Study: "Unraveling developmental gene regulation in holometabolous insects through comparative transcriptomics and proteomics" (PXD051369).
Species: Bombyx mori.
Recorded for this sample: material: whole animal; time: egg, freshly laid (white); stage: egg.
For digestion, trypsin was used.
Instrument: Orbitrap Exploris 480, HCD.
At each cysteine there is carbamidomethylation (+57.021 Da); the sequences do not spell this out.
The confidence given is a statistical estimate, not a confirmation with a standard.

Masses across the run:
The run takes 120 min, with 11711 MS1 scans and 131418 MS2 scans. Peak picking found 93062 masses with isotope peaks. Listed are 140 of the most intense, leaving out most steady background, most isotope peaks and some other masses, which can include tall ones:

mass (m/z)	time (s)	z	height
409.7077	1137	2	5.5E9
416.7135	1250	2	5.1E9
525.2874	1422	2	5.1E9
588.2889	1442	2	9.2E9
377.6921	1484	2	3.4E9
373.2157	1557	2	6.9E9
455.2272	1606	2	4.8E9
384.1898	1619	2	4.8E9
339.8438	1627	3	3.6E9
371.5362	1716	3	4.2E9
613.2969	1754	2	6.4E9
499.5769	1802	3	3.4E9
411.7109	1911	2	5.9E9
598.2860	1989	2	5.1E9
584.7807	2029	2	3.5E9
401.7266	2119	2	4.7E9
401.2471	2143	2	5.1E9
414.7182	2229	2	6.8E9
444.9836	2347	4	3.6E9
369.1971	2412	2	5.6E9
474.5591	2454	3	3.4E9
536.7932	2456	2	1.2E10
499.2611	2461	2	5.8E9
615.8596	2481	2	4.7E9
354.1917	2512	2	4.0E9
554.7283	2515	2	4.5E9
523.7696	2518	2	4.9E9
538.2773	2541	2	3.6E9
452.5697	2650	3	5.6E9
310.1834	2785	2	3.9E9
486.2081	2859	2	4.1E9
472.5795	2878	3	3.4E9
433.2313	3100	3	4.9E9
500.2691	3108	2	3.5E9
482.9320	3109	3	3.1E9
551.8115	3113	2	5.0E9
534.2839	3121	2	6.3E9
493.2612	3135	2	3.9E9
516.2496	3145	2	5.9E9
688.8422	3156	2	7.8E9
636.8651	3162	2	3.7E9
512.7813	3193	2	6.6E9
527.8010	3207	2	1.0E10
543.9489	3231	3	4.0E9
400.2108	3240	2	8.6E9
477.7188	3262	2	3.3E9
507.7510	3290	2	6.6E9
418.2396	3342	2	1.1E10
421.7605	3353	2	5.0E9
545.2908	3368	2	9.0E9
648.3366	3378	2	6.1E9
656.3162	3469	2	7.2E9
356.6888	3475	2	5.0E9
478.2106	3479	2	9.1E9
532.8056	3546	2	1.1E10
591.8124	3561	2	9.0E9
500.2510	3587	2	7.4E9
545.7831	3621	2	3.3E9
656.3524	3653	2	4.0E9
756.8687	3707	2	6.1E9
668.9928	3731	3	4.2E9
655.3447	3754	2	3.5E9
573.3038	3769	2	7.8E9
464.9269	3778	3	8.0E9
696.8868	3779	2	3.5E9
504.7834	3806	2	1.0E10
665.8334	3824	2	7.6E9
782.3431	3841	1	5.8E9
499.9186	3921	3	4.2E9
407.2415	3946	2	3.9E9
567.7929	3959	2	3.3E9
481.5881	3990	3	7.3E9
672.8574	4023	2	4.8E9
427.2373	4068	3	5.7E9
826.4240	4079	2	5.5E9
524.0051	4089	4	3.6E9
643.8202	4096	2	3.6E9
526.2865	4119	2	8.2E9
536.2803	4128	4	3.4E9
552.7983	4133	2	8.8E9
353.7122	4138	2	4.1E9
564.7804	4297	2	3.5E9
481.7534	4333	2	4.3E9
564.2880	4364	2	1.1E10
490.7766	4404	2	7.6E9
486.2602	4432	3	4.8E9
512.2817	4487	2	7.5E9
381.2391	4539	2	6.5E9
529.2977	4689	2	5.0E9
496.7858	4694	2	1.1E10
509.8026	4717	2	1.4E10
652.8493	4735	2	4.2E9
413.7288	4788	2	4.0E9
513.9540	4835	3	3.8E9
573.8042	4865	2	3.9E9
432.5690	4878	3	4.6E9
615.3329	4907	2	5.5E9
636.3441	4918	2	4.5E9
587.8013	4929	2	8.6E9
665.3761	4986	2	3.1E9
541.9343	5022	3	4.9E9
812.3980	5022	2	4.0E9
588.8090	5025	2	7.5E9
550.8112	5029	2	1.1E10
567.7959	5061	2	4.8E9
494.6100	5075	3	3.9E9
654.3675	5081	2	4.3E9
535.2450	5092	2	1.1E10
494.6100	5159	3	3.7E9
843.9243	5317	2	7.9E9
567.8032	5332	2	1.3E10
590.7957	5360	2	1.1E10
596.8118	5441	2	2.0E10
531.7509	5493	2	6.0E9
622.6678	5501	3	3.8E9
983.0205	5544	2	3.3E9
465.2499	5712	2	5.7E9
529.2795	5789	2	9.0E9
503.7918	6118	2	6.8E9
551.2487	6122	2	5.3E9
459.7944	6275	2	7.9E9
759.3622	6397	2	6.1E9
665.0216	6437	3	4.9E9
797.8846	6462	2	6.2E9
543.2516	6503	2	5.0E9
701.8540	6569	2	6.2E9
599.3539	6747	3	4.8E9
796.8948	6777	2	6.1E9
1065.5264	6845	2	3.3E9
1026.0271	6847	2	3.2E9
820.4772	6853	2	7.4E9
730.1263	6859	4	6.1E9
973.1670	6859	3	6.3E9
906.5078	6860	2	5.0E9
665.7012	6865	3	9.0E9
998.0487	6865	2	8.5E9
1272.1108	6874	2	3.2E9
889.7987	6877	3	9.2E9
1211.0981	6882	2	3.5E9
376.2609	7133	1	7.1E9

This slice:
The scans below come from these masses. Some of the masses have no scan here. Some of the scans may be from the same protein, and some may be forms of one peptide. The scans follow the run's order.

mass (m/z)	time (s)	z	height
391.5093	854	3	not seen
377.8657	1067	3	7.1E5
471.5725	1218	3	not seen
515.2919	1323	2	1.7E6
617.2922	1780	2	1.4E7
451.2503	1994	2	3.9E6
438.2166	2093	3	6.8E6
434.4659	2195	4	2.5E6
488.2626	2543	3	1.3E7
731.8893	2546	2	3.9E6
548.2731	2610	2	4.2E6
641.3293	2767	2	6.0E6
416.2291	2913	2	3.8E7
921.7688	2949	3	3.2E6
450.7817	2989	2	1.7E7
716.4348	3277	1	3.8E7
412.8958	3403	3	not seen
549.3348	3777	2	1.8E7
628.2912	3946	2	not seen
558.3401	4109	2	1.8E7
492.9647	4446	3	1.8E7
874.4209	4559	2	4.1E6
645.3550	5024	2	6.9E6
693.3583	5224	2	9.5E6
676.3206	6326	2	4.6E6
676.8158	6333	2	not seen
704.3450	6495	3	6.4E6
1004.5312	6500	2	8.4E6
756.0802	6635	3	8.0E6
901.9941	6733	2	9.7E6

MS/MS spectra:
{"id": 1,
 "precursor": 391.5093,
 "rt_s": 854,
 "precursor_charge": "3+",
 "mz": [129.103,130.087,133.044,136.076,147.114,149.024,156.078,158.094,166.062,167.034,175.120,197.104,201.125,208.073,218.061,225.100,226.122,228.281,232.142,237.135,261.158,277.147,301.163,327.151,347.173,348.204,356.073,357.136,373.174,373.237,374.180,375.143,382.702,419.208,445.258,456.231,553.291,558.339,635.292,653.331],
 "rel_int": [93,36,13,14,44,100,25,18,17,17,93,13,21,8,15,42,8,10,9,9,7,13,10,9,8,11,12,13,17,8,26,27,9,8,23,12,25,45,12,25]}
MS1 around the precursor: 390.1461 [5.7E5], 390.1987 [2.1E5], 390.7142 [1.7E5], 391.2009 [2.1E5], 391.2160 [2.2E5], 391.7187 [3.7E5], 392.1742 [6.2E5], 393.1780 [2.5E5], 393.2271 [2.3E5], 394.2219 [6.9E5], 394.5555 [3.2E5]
Assignment: no peptide assigned

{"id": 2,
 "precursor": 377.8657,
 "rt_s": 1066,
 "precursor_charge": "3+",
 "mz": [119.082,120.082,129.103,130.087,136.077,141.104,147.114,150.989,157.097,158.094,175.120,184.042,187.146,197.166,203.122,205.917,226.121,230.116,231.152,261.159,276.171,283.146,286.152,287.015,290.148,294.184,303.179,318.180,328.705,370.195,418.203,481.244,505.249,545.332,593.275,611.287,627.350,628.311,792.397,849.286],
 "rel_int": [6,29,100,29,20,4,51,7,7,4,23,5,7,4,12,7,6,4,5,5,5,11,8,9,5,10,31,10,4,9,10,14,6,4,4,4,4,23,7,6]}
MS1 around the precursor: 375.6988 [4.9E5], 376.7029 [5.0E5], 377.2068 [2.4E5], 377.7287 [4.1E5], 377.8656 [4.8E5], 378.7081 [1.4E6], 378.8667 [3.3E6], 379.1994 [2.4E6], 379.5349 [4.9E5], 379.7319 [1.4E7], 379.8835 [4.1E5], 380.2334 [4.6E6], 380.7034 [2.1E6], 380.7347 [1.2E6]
Assignment: KVLGNDSDQR
How sure: 0.90
Next best: none
Source protein: Alanine--tRNA ligase, cytoplasmic (P21894)
Annotated peaks: 158.094 y1-NH3; 175.120 y1; 286.152 y2-NH3; 303.179 y2; 418.203 y3; 627.350 b6

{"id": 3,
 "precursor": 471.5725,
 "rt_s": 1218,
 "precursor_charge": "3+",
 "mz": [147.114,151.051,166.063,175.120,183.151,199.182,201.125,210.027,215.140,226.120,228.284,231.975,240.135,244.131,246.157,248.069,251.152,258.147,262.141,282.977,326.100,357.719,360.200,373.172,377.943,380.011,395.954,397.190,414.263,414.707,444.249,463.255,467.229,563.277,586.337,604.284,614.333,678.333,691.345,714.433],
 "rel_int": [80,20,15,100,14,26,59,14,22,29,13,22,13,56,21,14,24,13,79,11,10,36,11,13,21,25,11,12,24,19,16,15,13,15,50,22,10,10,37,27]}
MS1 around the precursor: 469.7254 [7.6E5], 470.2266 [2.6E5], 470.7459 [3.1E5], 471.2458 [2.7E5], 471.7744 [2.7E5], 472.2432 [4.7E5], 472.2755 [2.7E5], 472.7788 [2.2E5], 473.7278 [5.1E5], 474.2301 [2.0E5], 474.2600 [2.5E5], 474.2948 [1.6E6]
Assignment: EKETLAHHYER
How sure: 0.45
Next best: none
Source protein: Coiled-coil domain-containing protein 6 (A0A8R2R6V8), if the peptide is right
Annotated peaks: 175.120 y1; 240.135 b2-H2O; 258.147 b2; 467.229 y3; 604.284 y4

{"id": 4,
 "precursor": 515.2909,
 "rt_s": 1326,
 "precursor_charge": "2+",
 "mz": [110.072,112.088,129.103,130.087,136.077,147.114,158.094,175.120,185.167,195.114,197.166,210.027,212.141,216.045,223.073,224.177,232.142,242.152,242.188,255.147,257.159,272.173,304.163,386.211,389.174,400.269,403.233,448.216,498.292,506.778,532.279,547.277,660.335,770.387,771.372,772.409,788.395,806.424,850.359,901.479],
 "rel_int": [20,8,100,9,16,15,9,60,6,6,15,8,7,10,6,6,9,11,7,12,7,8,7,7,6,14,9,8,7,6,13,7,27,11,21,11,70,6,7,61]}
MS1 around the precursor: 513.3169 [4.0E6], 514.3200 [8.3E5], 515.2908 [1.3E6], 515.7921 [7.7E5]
Assignment: KLQQEVER
How sure: 0.99
Next best: none
Source protein: Coiled-coil domain-containing protein 6 (A0A8R2R6V8)
Annotated peaks: 112.088 imm(R-NH3); 158.094 y1-NH3; 175.120 y1; 224.177 b2-H2O; 242.152 LQ internal; 242.188 b2; 304.163 y2; 403.233 y3; 506.778 precursor-NH3^2+; 532.279 y4; 660.335 y5; 770.387 y6-H2O; 771.372 y6-NH3; 788.395 y6; 901.479 y7

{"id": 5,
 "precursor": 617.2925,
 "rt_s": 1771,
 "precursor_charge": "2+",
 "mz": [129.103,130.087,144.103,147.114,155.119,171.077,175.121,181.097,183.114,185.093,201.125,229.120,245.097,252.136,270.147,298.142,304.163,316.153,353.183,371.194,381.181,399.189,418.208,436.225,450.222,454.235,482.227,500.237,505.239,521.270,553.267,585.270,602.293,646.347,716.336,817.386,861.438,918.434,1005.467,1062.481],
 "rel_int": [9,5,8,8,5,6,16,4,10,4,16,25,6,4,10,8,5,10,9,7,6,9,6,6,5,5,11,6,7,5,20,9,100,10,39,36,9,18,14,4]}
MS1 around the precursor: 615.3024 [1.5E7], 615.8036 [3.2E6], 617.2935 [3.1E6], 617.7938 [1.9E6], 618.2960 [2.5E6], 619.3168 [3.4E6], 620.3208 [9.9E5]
Assignment: GAPM[Oxidation]NTPVTSDK
How sure: 0.90
Next best: none
Source protein: Electron transfer flavoprotein-ubiquinone oxidoreductase (101743256, A0A8R1WJ30)
Annotated peaks: 129.103 y1-H2O; 130.087 y1-NH3; 147.114 y1; 450.222 y4; 521.270 y10-CH4SO^2+; 553.267 y10^2+; 646.347 y6; 861.438 y8

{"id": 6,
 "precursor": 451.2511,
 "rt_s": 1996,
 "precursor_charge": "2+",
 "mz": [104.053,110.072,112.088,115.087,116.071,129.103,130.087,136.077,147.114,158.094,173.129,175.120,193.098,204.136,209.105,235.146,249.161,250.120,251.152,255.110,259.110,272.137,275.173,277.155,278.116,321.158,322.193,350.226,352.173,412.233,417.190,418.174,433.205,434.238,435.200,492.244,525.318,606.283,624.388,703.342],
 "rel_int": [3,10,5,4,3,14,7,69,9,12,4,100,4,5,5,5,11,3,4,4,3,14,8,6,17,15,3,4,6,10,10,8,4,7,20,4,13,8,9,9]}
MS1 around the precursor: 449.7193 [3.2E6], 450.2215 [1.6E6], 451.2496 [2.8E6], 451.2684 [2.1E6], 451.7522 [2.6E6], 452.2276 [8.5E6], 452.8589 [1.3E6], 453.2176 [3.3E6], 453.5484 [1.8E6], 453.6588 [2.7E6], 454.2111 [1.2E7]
Assignment: GGYVLHAGK
How sure: 0.99
Next best: none
Source protein: Alanine--tRNA ligase, cytoplasmic (P21894)
Annotated peaks: 110.072 imm(H); 129.103 y1-H2O; 130.087 y1-NH3; 136.077 imm(Y); 147.114 y1; 204.136 y2; 250.120 a3; 275.173 y3; 278.116 b3; 412.233 y4; 525.318 y5; 624.388 y6

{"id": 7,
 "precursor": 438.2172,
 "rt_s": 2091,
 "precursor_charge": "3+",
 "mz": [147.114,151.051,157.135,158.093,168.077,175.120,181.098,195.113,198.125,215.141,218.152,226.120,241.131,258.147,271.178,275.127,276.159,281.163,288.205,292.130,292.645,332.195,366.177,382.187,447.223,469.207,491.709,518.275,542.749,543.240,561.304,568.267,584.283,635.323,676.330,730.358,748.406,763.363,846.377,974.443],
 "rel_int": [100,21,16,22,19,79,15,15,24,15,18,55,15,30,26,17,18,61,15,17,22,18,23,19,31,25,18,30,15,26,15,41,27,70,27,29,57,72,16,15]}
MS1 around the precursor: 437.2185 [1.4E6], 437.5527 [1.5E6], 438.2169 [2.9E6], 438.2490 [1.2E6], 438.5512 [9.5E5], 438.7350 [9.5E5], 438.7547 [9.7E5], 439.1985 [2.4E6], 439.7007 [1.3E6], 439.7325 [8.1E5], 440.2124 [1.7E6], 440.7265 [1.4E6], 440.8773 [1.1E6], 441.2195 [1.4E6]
Assignment: LPQQDFHDNAK
How sure: 0.99
Next best: none
Source protein: Serpin-4A (692644, Q6Q2D6)
Annotated peaks: 147.114 y1; 218.152 y2; 292.645 y5^2+; 332.195 y3; 366.177 y6^2+; 447.223 y4; 469.207 PQQD internal; 542.749 y9-H2O^2+; 543.240 y9-NH3^2+; 584.283 y5; 846.377 y7; 974.443 y8

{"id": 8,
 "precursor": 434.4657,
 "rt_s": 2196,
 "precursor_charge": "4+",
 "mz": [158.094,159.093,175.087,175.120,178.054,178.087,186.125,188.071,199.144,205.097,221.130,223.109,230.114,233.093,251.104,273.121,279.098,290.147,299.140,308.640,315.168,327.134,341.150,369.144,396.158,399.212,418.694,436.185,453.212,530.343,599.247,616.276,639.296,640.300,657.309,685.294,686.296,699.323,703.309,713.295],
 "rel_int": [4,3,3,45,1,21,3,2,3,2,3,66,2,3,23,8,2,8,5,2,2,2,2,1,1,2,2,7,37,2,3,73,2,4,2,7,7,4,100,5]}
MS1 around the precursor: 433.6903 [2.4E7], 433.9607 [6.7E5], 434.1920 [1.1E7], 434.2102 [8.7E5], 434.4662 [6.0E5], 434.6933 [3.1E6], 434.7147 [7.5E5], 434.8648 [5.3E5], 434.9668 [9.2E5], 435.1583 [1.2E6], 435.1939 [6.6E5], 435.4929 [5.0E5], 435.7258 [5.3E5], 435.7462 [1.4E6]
Assignment: GKEPWTLSHGGADHSR
How sure: 0.90
Next best: none
Source protein: Electron transfer flavoprotein-ubiquinone oxidoreductase (101743256, A0A8R1WJ30)
Annotated peaks: 158.094 y1-NH3; 159.093 imm(W); 175.120 y1; 186.125 b2; 315.168 b3; 399.212 y3; 418.694 y8^2+; 699.323 y7

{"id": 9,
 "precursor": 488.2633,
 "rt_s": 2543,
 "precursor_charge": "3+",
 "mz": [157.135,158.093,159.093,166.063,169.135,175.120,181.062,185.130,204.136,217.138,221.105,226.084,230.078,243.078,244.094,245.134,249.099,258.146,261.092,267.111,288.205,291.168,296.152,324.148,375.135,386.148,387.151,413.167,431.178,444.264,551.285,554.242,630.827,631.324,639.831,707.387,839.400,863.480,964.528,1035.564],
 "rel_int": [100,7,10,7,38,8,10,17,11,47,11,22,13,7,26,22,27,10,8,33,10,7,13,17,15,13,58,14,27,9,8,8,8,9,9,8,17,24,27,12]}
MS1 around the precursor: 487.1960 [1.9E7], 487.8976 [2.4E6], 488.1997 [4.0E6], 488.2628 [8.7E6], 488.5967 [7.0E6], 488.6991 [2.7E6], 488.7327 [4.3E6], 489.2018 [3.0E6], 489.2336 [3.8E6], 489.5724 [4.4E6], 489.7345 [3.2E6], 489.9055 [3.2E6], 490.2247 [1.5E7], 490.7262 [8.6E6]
Assignment: AIENATGVRPYSGK
How sure: 0.99
Next best: none
Source protein: Alanine--tRNA ligase, cytoplasmic (P21894)
Annotated peaks: 157.135 a2; 185.130 b2; 204.136 y2; 258.146 TGV internal; 291.168 y3; 551.285 y5; 630.827 y12-H2O^2+; 631.324 y12-H2O^2+ M+1; 639.831 y12^2+; 707.387 y6; 863.480 y8; 964.528 y9; 1035.564 y10

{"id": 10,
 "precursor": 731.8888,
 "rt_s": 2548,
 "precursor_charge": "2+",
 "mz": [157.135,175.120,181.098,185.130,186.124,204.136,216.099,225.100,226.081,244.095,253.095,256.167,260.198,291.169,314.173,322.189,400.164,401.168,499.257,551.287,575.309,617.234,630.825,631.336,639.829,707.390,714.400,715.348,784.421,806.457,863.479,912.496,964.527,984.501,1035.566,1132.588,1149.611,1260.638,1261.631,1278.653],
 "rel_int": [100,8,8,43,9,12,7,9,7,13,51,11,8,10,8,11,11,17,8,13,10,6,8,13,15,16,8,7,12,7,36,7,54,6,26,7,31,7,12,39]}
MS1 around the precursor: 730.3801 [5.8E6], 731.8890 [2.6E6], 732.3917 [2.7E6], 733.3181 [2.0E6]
The same neutral mass as scan 9, at another charge and at about the same time. Shared peaks include that scan's y2, y3, y5, y6, y8, y9, y10 and y12^2+.
Assignment: AIENATGVRPYSGK
How sure: 0.99
Next best: none
Source protein: Alanine--tRNA ligase, cytoplasmic (P21894)
Annotated peaks: 157.135 a2; 185.130 b2; 186.124 y2-H2O; 204.136 y2; 216.099 EN-CO internal; 244.095 EN internal; 291.169 y3; 314.173 b3; 499.257 b5; 551.287 y5; 575.309 y11^2+; 630.825 y12-H2O^2+; 639.829 y12^2+; 707.390 y6; 806.457 y7; 863.479 y8; 912.496 b9; 964.527 y9; 1035.566 y10; 1132.588 y11-NH3; 1149.611 y11; 1260.638 y12-H2O; 1261.631 y12-NH3; 1278.653 y12

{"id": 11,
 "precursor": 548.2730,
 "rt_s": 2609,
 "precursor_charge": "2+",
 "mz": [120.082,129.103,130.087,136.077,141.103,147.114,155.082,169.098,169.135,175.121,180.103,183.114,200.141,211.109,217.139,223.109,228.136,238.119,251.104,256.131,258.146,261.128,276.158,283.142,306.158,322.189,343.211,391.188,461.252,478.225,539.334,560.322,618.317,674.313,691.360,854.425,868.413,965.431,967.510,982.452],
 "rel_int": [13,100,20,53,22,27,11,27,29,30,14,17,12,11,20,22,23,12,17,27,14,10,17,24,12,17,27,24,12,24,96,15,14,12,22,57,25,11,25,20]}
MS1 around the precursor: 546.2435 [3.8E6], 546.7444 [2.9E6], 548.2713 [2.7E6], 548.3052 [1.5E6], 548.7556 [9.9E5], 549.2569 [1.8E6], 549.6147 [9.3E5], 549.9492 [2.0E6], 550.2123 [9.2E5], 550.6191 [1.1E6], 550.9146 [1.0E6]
Assignment: INSYNIDEK
How sure: 0.99
Next best: none
Source protein: UV excision repair protein RAD23 (100328606, D2CZY1)
Annotated peaks: 129.103 y1-H2O; 130.087 y1-NH3; 136.077 imm(Y); 147.114 y1; 200.141 a2; 211.109 b2-NH3; 228.136 b2; 258.146 y2-H2O; 276.158 y2; 391.188 y3; 618.317 y5; 868.413 y7; 965.431 y8-NH3; 982.452 y8
Probably co-isolated: KLYMVGQTR (2+), giving 175.121 y1; 461.252 y4; 560.322 y5; 691.360 y6; 854.425 y7; 967.510 y8

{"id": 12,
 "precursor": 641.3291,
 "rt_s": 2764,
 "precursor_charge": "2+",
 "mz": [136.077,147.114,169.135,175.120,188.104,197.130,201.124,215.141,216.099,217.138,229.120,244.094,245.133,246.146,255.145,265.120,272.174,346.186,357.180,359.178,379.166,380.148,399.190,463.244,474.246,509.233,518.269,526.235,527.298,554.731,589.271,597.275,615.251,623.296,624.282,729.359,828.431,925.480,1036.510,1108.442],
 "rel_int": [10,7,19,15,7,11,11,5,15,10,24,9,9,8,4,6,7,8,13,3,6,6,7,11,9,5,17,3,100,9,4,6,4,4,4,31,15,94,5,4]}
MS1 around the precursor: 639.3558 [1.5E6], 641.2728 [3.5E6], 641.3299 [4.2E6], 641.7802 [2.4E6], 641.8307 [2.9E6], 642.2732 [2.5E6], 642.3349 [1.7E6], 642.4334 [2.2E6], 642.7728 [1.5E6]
Assignment: LDQPVSDPASPR
How sure: 0.99
Next best: none
Source protein: Coiled-coil domain-containing protein 6 (A0A8R2R6V8)
Annotated peaks: 169.135 PV-CO internal; 175.120 y1; 197.130 PV internal; 201.124 a2; 216.099 DQ-CO internal; 229.120 b2; 244.094 DQ internal; 255.145 y2-NH3; 272.174 y2; 357.180 b3; 399.190 PVSD internal; 463.244 y9^2+; 518.269 y10-H2O^2+; 527.298 y5; 729.359 y7; 828.431 y8; 925.480 y9; 1036.510 y10-NH3

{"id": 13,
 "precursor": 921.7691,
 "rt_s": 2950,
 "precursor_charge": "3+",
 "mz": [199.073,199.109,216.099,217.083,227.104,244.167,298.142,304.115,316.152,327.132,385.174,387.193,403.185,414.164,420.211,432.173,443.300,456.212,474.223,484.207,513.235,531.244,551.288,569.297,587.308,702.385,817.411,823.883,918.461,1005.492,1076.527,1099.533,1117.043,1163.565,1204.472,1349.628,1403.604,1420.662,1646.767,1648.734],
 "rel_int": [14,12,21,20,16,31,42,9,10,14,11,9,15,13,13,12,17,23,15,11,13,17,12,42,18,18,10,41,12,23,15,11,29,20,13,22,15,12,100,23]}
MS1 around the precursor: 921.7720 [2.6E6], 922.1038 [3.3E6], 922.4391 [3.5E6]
Assignment: VSESQPTSTSIPEAGESASTDSGDAKPK
How sure: 0.99
Next best: none
Source protein: UV excision repair protein RAD23 (100328606, D2CZY1)
Annotated peaks: 199.073 SE-H2O internal; 199.109 PT internal; 216.099 SQ internal; 217.083 SE internal; 227.104 PE internal; 244.167 y2; 298.142 b3-H2O; 304.115 SES internal; 316.152 b3; 385.174 b4-H2O; 387.193 PTST internal; 403.185 b4; 432.173 SESQ internal; 443.300 y4; 474.223 PTSTS internal; 484.207 PEAGE internal; 513.235 b5-H2O; 531.244 b5; 587.308 PTSTSI internal; 702.385 y7; 817.411 y8; 823.883 y17^2+; 918.461 y9; 1005.492 y10; 1076.527 y11; 1099.533 b11-H2O; 1117.043 y23^2+; 1163.565 y12; 1349.628 y14; 1420.662 y15; 1646.767 y17

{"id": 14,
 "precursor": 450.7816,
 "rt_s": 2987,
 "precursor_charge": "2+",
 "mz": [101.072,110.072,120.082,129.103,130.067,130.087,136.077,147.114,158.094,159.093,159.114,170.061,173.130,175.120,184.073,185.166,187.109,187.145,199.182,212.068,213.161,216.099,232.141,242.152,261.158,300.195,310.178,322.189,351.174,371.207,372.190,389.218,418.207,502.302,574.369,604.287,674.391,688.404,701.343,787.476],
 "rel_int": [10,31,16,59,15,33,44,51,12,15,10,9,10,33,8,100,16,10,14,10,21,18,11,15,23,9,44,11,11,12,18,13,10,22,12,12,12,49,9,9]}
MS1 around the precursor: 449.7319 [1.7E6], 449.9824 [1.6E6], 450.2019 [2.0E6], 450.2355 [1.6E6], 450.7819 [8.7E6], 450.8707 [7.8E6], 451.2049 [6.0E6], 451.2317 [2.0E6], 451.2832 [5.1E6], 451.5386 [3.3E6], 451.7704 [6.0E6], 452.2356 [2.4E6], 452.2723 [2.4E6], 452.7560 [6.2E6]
Assignment: LVSVIQNK
How sure: 0.99
Next best: none
Source protein: Alanine--tRNA ligase, cytoplasmic (P21894)
Annotated peaks: 101.072 imm(Q); 129.103 y1-H2O; 130.087 y1-NH3; 147.114 y1; 159.114 VS-CO internal; 185.166 a2; 187.109 VS internal; 213.161 b2; 242.152 IQ internal; 261.158 y2; 300.195 b3; 371.207 y3-H2O; 372.190 y3-NH3; 389.218 y3; 502.302 y4; 688.404 y6; 787.476 y7

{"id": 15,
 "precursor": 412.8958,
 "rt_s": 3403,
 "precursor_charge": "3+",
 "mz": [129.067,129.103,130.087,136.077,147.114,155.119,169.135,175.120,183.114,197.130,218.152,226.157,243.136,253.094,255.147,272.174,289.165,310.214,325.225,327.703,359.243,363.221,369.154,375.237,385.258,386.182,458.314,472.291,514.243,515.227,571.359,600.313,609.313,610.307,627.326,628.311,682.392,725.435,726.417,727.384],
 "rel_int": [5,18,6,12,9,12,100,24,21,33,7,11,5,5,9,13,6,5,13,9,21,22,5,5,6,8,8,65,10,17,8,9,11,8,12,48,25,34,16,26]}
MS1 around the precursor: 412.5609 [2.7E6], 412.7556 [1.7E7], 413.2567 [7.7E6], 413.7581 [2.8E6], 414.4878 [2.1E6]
Assignment: unassigned

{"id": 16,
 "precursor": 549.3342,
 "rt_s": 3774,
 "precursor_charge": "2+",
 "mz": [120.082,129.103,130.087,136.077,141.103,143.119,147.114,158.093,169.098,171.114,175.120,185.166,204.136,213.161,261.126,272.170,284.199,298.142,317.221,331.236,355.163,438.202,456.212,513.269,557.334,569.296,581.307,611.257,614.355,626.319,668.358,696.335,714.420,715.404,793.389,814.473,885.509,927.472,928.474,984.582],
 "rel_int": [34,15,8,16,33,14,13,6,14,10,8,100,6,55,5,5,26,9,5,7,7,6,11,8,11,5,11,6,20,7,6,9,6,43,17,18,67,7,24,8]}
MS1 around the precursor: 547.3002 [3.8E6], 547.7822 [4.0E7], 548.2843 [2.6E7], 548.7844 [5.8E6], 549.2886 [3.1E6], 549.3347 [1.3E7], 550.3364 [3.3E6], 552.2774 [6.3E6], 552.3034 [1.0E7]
Assignment: IVAVTGPEAIK
How sure: 0.99
Next best: none
Source protein: Alanine--tRNA ligase, cytoplasmic (P21894)
Annotated peaks: 129.103 y1-H2O; 130.087 y1-NH3; 143.119 VA-CO internal; 147.114 y1; 171.114 VA internal; 185.166 a2; 213.161 b2; 284.199 b3; 298.142 PEA internal; 331.236 y3; 355.163 GPEA internal; 557.334 y5; 614.355 y6; 715.404 y7; 814.473 y8; 885.509 y9; 984.582 y10

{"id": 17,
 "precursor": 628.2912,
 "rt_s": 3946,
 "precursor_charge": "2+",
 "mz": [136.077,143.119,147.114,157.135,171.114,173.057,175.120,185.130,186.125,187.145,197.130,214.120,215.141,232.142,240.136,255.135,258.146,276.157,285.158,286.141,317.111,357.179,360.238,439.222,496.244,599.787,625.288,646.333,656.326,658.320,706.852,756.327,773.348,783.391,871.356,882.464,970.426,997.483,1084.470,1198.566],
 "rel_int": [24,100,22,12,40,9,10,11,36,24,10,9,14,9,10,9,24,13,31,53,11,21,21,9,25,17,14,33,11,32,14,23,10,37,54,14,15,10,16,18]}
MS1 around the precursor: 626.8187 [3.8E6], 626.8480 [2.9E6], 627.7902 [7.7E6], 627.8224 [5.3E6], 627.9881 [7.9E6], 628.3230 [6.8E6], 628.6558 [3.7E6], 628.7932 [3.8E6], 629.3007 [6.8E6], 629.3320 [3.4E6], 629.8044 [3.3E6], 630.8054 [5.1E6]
Assignment: GLNVDMEGYEK isolated at M+1
How sure: 0.99
Next best: none
Source protein: Alanine--tRNA ligase, cytoplasmic (P21894)
Annotated peaks: 136.077 imm(Y); 143.119 a2; 147.114 y1; 171.114 b2; 186.125 NV-CO internal; 214.120 NV internal; 258.146 y2-H2O; 276.157 y2; 285.158 b3; 439.222 y3; 496.244 y4; 625.288 y5; 756.327 y6; 871.356 y7; 970.426 y8; 1084.470 y9

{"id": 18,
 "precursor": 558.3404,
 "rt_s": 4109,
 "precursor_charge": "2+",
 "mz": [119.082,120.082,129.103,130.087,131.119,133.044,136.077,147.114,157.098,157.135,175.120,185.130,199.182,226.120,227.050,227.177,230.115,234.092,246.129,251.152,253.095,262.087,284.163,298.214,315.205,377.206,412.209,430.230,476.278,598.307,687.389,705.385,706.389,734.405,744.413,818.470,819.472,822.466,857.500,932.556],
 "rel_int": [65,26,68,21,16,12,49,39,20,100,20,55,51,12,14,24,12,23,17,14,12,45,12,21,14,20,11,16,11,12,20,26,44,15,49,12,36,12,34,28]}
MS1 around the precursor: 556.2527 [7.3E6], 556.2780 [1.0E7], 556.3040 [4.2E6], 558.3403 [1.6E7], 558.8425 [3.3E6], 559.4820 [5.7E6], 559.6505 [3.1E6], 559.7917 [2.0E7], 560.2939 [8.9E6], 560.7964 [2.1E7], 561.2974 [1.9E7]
Assignment: AIIITQVTEK
How sure: 0.99
Next best: none
Source protein: Alanine--tRNA ligase, cytoplasmic (P21894)
Annotated peaks: 129.103 y1-H2O; 130.087 y1-NH3; 147.114 y1; 157.135 a2; 185.130 b2; 298.214 b3; 377.206 y3; 430.230 TQVT internal; 476.278 y4; 705.385 y6; 818.470 y7

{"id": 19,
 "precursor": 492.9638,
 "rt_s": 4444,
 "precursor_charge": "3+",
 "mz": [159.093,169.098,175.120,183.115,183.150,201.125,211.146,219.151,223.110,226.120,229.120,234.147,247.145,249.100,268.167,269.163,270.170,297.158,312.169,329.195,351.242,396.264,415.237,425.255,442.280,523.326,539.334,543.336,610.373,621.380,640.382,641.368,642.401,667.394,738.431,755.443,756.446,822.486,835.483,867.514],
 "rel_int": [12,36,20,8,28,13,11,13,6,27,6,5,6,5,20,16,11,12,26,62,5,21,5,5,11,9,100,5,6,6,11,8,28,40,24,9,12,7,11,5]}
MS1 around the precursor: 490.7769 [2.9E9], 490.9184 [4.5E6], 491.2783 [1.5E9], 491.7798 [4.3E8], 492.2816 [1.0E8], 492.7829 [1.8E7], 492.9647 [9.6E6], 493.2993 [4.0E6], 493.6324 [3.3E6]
Assignment: FVKPAVPAGAPLPGR
How sure: 0.99
Next best: none
Source protein: Coiled-coil domain-containing protein 6 (A0A8R2R6V8)
Annotated peaks: 169.098 PA internal; 175.120 y1; 183.150 PL-CO internal; 211.146 PL internal; 219.151 a2; 226.120 PAG internal; 247.145 b2; 268.167 PAV internal; 270.170 y5^2+; 297.158 PAGA internal; 312.169 y3-NH3; 329.195 y3; 396.264 VKPA internal; 425.255 y4-NH3; 442.280 y4; 539.334 y5; 543.336 b5; 610.373 y6; 642.401 b6; 667.394 y7; 738.431 y8; 835.483 y9; 867.514 b9

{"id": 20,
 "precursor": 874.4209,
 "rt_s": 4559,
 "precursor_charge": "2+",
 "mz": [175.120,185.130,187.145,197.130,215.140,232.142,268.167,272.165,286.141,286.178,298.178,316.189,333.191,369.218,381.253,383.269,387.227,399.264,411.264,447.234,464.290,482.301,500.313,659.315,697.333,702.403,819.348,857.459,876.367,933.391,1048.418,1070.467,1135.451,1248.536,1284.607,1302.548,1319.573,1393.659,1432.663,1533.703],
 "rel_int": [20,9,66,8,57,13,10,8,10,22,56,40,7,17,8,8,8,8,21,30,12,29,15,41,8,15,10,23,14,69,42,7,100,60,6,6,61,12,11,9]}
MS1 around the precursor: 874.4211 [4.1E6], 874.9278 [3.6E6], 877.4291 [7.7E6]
Assignment: TLTIALSDGGCPDNTGR
How sure: 0.99
Next best: none
Source protein: Alanine--tRNA ligase, cytoplasmic (P21894)
Annotated peaks: 175.120 y1; 185.130 IA internal; 187.145 a2; 197.130 b2-H2O; 215.140 b2; 232.142 y2; 268.167 TIA-H2O internal; 272.165 ALS internal; 286.178 TIA internal; 298.178 b3-H2O; 316.189 b3; 333.191 y3; 399.264 LTIA internal; 411.264 b4-H2O; 447.234 y4; 482.301 b5-H2O; 500.313 b5; 659.315 y6; 819.348 y7; 876.367 y8; 933.391 y9; 1048.418 y10; 1135.451 y11; 1248.536 y12; 1302.548 y13-NH3; 1319.573 y13; 1432.663 y14; 1533.703 y15

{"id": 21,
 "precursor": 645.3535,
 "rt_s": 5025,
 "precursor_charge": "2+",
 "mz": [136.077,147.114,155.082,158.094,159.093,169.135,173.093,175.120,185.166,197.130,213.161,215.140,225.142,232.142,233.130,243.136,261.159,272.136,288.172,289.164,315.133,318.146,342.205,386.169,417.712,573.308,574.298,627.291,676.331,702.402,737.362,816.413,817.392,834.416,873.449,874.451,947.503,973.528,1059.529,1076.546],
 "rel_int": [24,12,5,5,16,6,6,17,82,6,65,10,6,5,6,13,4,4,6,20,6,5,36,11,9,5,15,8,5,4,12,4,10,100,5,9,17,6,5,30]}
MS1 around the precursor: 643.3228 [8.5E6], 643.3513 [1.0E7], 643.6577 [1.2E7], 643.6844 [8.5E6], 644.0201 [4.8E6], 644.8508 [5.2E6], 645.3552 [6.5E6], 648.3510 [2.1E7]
Assignment: VIELPYGVENR isolated at M+1
How sure: 0.99
Next best: none
Source protein: Serpin-4A (692644, Q6Q2D6)
Annotated peaks: 136.077 imm(Y); 158.094 y1-NH3; 175.120 y1; 185.166 a2; 213.161 b2; 215.140 IE-CO internal; 243.136 IE internal; 272.136 y2-NH3; 289.164 y2; 318.146 PYG internal; 342.205 b3; 417.712 y7^2+; 574.298 y5; 737.362 y6; 816.413 y7-H2O; 817.392 y7-NH3; 834.416 y7; 947.503 y8; 1076.546 y9

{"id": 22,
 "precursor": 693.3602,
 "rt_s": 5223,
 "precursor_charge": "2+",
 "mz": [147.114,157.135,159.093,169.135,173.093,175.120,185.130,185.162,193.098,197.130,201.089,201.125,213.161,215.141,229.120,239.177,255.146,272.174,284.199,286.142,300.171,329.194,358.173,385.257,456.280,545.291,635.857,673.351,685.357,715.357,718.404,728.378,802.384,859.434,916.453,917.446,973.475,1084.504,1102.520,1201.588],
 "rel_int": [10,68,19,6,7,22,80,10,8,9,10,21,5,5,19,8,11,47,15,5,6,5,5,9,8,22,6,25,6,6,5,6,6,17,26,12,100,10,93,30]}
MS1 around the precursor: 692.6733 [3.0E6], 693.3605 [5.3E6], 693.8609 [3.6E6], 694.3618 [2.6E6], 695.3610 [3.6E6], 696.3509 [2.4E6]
Assignment: ALVEGGWQCLPR
How sure: 0.99
Next best: none
Source protein: Electron transfer flavoprotein-ubiquinone oxidoreductase (101743256, A0A8R1WJ30)
Annotated peaks: 157.135 a2; 159.093 imm(W); 175.120 y1; 185.130 b2; 201.125 VE-CO internal; 213.161 LV internal; 229.120 VE internal; 255.146 y2-NH3; 272.174 y2; 284.199 b3; 286.142 VEG internal; 385.257 y3; 545.291 y4; 673.351 y5; 859.434 y6; 916.453 y7; 973.475 y8; 1084.504 y9-H2O; 1102.520 y9; 1201.588 y10

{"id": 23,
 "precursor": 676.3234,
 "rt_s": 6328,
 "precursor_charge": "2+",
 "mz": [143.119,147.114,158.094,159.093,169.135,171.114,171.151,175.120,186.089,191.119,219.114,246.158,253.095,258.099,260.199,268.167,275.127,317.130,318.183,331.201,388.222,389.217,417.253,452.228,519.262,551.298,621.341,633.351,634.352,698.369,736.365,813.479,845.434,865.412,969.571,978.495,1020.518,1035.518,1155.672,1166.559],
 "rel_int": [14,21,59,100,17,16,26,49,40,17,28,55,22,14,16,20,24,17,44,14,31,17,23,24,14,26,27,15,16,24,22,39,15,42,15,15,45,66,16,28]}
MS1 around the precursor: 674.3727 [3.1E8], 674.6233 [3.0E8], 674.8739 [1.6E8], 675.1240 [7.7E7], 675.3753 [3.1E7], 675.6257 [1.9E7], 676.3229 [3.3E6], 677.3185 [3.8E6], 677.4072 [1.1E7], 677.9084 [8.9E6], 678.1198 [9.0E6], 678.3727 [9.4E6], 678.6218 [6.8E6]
Assignment: NAMGIEDLFDAR
How sure: 0.99
Next best: none
Source protein: Serpin-4A (692644, Q6Q2D6)
Annotated peaks: 158.094 a2; 175.120 y1; 186.089 b2; 246.158 y2; 317.130 b3; 621.341 y5; 736.365 y6; 865.412 y7; 978.495 y8; 1035.518 y9; 1166.559 y10

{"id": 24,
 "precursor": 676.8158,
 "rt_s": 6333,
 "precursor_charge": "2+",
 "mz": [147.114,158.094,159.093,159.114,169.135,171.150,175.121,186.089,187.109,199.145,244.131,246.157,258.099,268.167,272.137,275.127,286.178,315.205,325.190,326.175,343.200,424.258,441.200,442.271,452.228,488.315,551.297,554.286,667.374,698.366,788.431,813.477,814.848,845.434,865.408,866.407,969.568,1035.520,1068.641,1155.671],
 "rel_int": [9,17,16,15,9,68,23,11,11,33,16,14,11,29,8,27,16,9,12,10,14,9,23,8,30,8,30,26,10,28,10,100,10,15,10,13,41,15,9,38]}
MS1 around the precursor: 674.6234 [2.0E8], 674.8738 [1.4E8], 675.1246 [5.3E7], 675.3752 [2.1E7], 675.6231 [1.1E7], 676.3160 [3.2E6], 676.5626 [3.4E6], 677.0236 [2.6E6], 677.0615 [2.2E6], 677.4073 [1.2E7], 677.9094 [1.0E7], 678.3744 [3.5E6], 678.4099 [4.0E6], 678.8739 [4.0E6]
Assignment: DAMGIEDLFDAR
How sure: 0.90
Next best: none
Source protein: Serpin-4A (692644, Q6Q2D6) (or a close relative)
Annotated peaks: 158.094 y1-NH3; 175.121 y1; 246.157 y2; 865.408 y7; 1035.520 y9

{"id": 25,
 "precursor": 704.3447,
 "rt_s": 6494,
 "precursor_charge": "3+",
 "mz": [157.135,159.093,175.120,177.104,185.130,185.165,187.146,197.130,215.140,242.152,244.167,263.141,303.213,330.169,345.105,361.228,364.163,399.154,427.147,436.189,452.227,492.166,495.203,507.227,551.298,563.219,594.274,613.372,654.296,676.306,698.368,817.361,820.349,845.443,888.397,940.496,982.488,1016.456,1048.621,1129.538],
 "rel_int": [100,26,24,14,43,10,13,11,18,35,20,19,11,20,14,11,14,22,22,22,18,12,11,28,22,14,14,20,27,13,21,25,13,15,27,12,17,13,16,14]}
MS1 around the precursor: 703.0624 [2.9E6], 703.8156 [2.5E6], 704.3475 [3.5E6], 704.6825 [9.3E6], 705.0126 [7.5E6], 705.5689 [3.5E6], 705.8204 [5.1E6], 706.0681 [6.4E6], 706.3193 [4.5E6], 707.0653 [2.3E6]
Assignment: ALGFPEHMVIQAYFACEK
How sure: 0.99
Next best: none
Source protein: UV excision repair protein RAD23 (100328606, D2CZY1)
Annotated peaks: 157.135 a2; 185.130 b2; 242.152 b3; 364.163 PEH internal; 436.189 y3; 495.203 PEHM internal; 507.227 y4; 594.274 PEHMV internal; 654.296 y5; 817.361 y6; 888.397 y7; 982.488 b9; 1016.456 y8; 1129.538 y9

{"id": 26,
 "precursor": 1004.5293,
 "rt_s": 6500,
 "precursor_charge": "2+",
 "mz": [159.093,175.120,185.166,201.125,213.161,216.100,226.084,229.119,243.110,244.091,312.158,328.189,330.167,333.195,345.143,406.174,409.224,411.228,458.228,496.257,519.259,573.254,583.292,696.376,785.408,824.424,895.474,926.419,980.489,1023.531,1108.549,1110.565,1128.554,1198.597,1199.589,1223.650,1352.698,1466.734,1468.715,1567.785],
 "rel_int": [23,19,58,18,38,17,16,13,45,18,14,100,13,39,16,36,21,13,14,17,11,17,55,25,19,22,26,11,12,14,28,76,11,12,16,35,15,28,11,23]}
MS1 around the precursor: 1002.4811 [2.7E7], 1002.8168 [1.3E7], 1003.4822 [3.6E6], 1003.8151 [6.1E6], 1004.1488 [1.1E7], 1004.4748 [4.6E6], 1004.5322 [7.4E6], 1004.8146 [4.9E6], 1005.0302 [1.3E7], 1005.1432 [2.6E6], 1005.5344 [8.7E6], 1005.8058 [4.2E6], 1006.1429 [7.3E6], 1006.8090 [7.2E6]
Assignment: IVDLTNEISQAQISYWK
How sure: 0.99
Next best: none
Source protein: Alanine--tRNA ligase, cytoplasmic (P21894)
Annotated peaks: 159.093 imm(W); 185.166 a2; 201.125 IS internal; 213.161 b2; 216.100 TN internal; 229.119 DL internal; 312.158 DLT-H2O internal; 328.189 b3; 330.167 DLT internal; 333.195 y2; 345.143 TNE internal; 458.228 LTNE internal; 496.257 y3; 583.292 y4; 696.376 y5; 785.408 b7; 895.474 y7; 1023.531 y8; 1110.565 y9; 1223.650 y10; 1352.698 y11; 1466.734 y12; 1567.785 y13
Probably co-isolated: NQYLVLGVGTNPNGDHMAFGVNSVDSFR (3+), giving 175.120 y1; 243.110 b2; 406.174 b3; 409.224 y3; 519.259 b4; 980.489 y9; 1198.597 y11

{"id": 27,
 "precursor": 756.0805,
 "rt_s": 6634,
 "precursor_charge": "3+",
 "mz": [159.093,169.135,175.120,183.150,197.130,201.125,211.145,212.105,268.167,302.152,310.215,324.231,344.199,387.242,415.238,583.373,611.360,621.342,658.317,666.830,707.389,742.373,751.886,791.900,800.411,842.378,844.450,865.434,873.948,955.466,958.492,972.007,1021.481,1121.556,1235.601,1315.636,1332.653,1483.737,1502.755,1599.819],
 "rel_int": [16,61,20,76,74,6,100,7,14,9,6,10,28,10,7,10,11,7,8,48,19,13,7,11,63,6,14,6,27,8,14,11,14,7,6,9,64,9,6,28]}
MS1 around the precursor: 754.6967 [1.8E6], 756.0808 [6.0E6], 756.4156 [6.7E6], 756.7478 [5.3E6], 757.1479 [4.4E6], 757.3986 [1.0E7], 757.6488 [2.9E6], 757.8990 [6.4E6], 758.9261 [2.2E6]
Assignment: IPIPVFPGLPNYNHGNYVVR
How sure: 0.99
Next best: none
Source protein: Electron transfer flavoprotein-ubiquinone oxidoreductase (101743256, A0A8R1WJ30)
Annotated peaks: 169.135 PV-CO internal; 175.120 y1; 183.150 a2; 197.130 PV internal; 211.145 b2; 212.105 PN internal; 268.167 PGL internal; 302.152 FPG internal; 310.215 IPV internal; 324.231 b3; 344.199 PVF internal; 415.238 FPGL internal; 611.360 PVFPGL internal; 658.317 y11-NH3^2+; 666.830 y11^2+; 707.389 y6; 751.886 y13^2+; 791.900 y14-NH3^2+; 800.411 y14^2+; 844.450 y7; 865.434 y15-NH3^2+; 873.948 y15^2+; 958.492 y8; 972.007 y17^2+; 1121.556 y9; 1235.601 y10; 1315.636 y11-NH3; 1332.653 y11; 1502.755 y13; 1599.819 y14

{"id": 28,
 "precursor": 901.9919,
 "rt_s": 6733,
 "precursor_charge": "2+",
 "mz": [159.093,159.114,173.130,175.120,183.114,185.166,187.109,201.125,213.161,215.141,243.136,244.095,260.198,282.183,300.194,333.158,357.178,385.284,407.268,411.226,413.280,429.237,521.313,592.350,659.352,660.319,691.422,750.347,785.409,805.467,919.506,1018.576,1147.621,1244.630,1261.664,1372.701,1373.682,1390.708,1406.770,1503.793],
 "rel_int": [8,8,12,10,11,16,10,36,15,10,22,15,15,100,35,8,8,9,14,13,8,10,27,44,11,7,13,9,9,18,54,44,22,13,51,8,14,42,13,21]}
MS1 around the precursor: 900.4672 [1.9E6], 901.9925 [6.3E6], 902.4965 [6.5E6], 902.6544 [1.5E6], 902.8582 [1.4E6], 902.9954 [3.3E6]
Assignment: LSVLENEVNNVANFIK
How sure: 0.99
Next best: none
Source protein: Alanine--tRNA ligase, cytoplasmic (P21894)
Annotated peaks: 159.114 SV-CO internal; 173.130 a2; 183.114 b2-H2O; 185.166 VL-CO internal; 187.109 SV internal; 201.125 b2; 213.161 VL internal; 215.141 LE-CO internal; 243.136 LE internal; 244.095 EN internal; 260.198 y2; 282.183 b3-H2O; 300.194 b3; 333.158 ANF internal; 357.178 LEN internal; 385.284 a4; 407.268 y3; 413.280 b4; 429.237 SVLE internal; 521.313 y4; 592.350 y5; 691.422 y6; 785.409 b7; 805.467 y7; 919.506 y8; 1018.576 y9; 1147.621 y10; 1244.630 y11-NH3; 1261.664 y11; 1372.701 y12-H2O; 1373.682 y12-NH3; 1390.708 y12; 1503.793 y13

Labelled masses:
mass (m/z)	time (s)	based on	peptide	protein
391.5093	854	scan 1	not assigned	-
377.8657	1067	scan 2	KVLGNDSDQR	Alanine--tRNA ligase, cytoplasmic (P21894)
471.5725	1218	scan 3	EKETLAHHYER (only a guess)	Coiled-coil domain-containing protein 6 (A0A8R2R6V8), if the peptide is right
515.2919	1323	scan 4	KLQQEVER	Coiled-coil domain-containing protein 6 (A0A8R2R6V8)
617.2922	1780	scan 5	GAPM[Oxidation]NTPVTSDK	Electron transfer flavoprotein-ubiquinone oxidoreductase (A0A8R1WJ30)
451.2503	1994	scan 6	GGYVLHAGK	Alanine--tRNA ligase, cytoplasmic (P21894)
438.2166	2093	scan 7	LPQQDFHDNAK	Serpin-4A (Q6Q2D6)
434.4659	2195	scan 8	GKEPWTLSHGGADHSR	Electron transfer flavoprotein-ubiquinone oxidoreductase (A0A8R1WJ30)
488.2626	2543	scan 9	AIENATGVRPYSGK	Alanine--tRNA ligase, cytoplasmic (P21894)
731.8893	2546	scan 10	AIENATGVRPYSGK	Alanine--tRNA ligase, cytoplasmic (P21894)
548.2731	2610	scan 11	INSYNIDEK	UV excision repair protein RAD23 (D2CZY1)
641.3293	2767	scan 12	LDQPVSDPASPR	Coiled-coil domain-containing protein 6 (A0A8R2R6V8)
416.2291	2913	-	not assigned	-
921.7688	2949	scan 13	VSESQPTSTSIPEAGESASTDSGDAKPK	UV excision repair protein RAD23 (D2CZY1)
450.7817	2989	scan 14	LVSVIQNK	Alanine--tRNA ligase, cytoplasmic (P21894)
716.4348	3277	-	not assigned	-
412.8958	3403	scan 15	not assigned	-
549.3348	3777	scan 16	IVAVTGPEAIK	Alanine--tRNA ligase, cytoplasmic (P21894)
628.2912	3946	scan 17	GLNVDMEGYEK isolated at M+1	Alanine--tRNA ligase, cytoplasmic (P21894)
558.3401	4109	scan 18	AIIITQVTEK	Alanine--tRNA ligase, cytoplasmic (P21894)
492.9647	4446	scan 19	FVKPAVPAGAPLPGR	Coiled-coil domain-containing protein 6 (A0A8R2R6V8)
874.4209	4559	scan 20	TLTIALSDGGCPDNTGR	Alanine--tRNA ligase, cytoplasmic (P21894)
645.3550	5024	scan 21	VIELPYGVENR isolated at M+1	Serpin-4A (Q6Q2D6)
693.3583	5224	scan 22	ALVEGGWQCLPR	Electron transfer flavoprotein-ubiquinone oxidoreductase (A0A8R1WJ30)
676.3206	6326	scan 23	NAMGIEDLFDAR	Serpin-4A (Q6Q2D6)
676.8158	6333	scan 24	DAMGIEDLFDAR	Serpin-4A (Q6Q2D6) (or a close relative)
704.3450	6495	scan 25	ALGFPEHMVIQAYFACEK	UV excision repair protein RAD23 (D2CZY1)
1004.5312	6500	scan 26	IVDLTNEISQAQISYWK	Alanine--tRNA ligase, cytoplasmic (P21894)
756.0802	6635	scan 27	IPIPVFPGLPNYNHGNYVVR	Electron transfer flavoprotein-ubiquinone oxidoreductase (A0A8R1WJ30)
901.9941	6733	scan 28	LSVLENEVNNVANFIK	Alanine--tRNA ligase, cytoplasmic (P21894)

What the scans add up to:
- Scans 2, 6, 9, 10, 14, 16, 17, 18, 20, 26 and 28: 10 peptides of Alanine--tRNA ligase, cytoplasmic (P21894). These scans cover residues 247-254, 269-282, 304-320, 433-443, 570-578, 617-626, 753-763, 768-783, 798-814 and 838-847 of its 967 residues.
- Scans 4, 12 and 19: 3 peptides of Coiled-coil domain-containing protein 6 (A0A8R2R6V8). These scans cover residues 216-227, 287-294 and 368-382 of its 405 residues. Scan 3 may belong here too.
- Scans 5, 8, 22 and 27: 4 peptides of Electron transfer flavoprotein-ubiquinone oxidoreductase (101743256, A0A8R1WJ30). These scans cover residues 123-134, 144-163, 356-367 and 469-484 of its 606 residues.
- Scans 7, 21, 23 and 24: 4 peptides of Serpin-4A (692644, Q6Q2D6). These scans cover residues 128-138, 244-254 and 320-331 of its 410 residues. 1 of the peptides could also come from a close relative.
- Scans 11, 13 and 25: 3 peptides of UV excision repair protein RAD23 (100328606, D2CZY1). These scans cover residues 58-66, 78-105 and 291-308 of its 324 residues.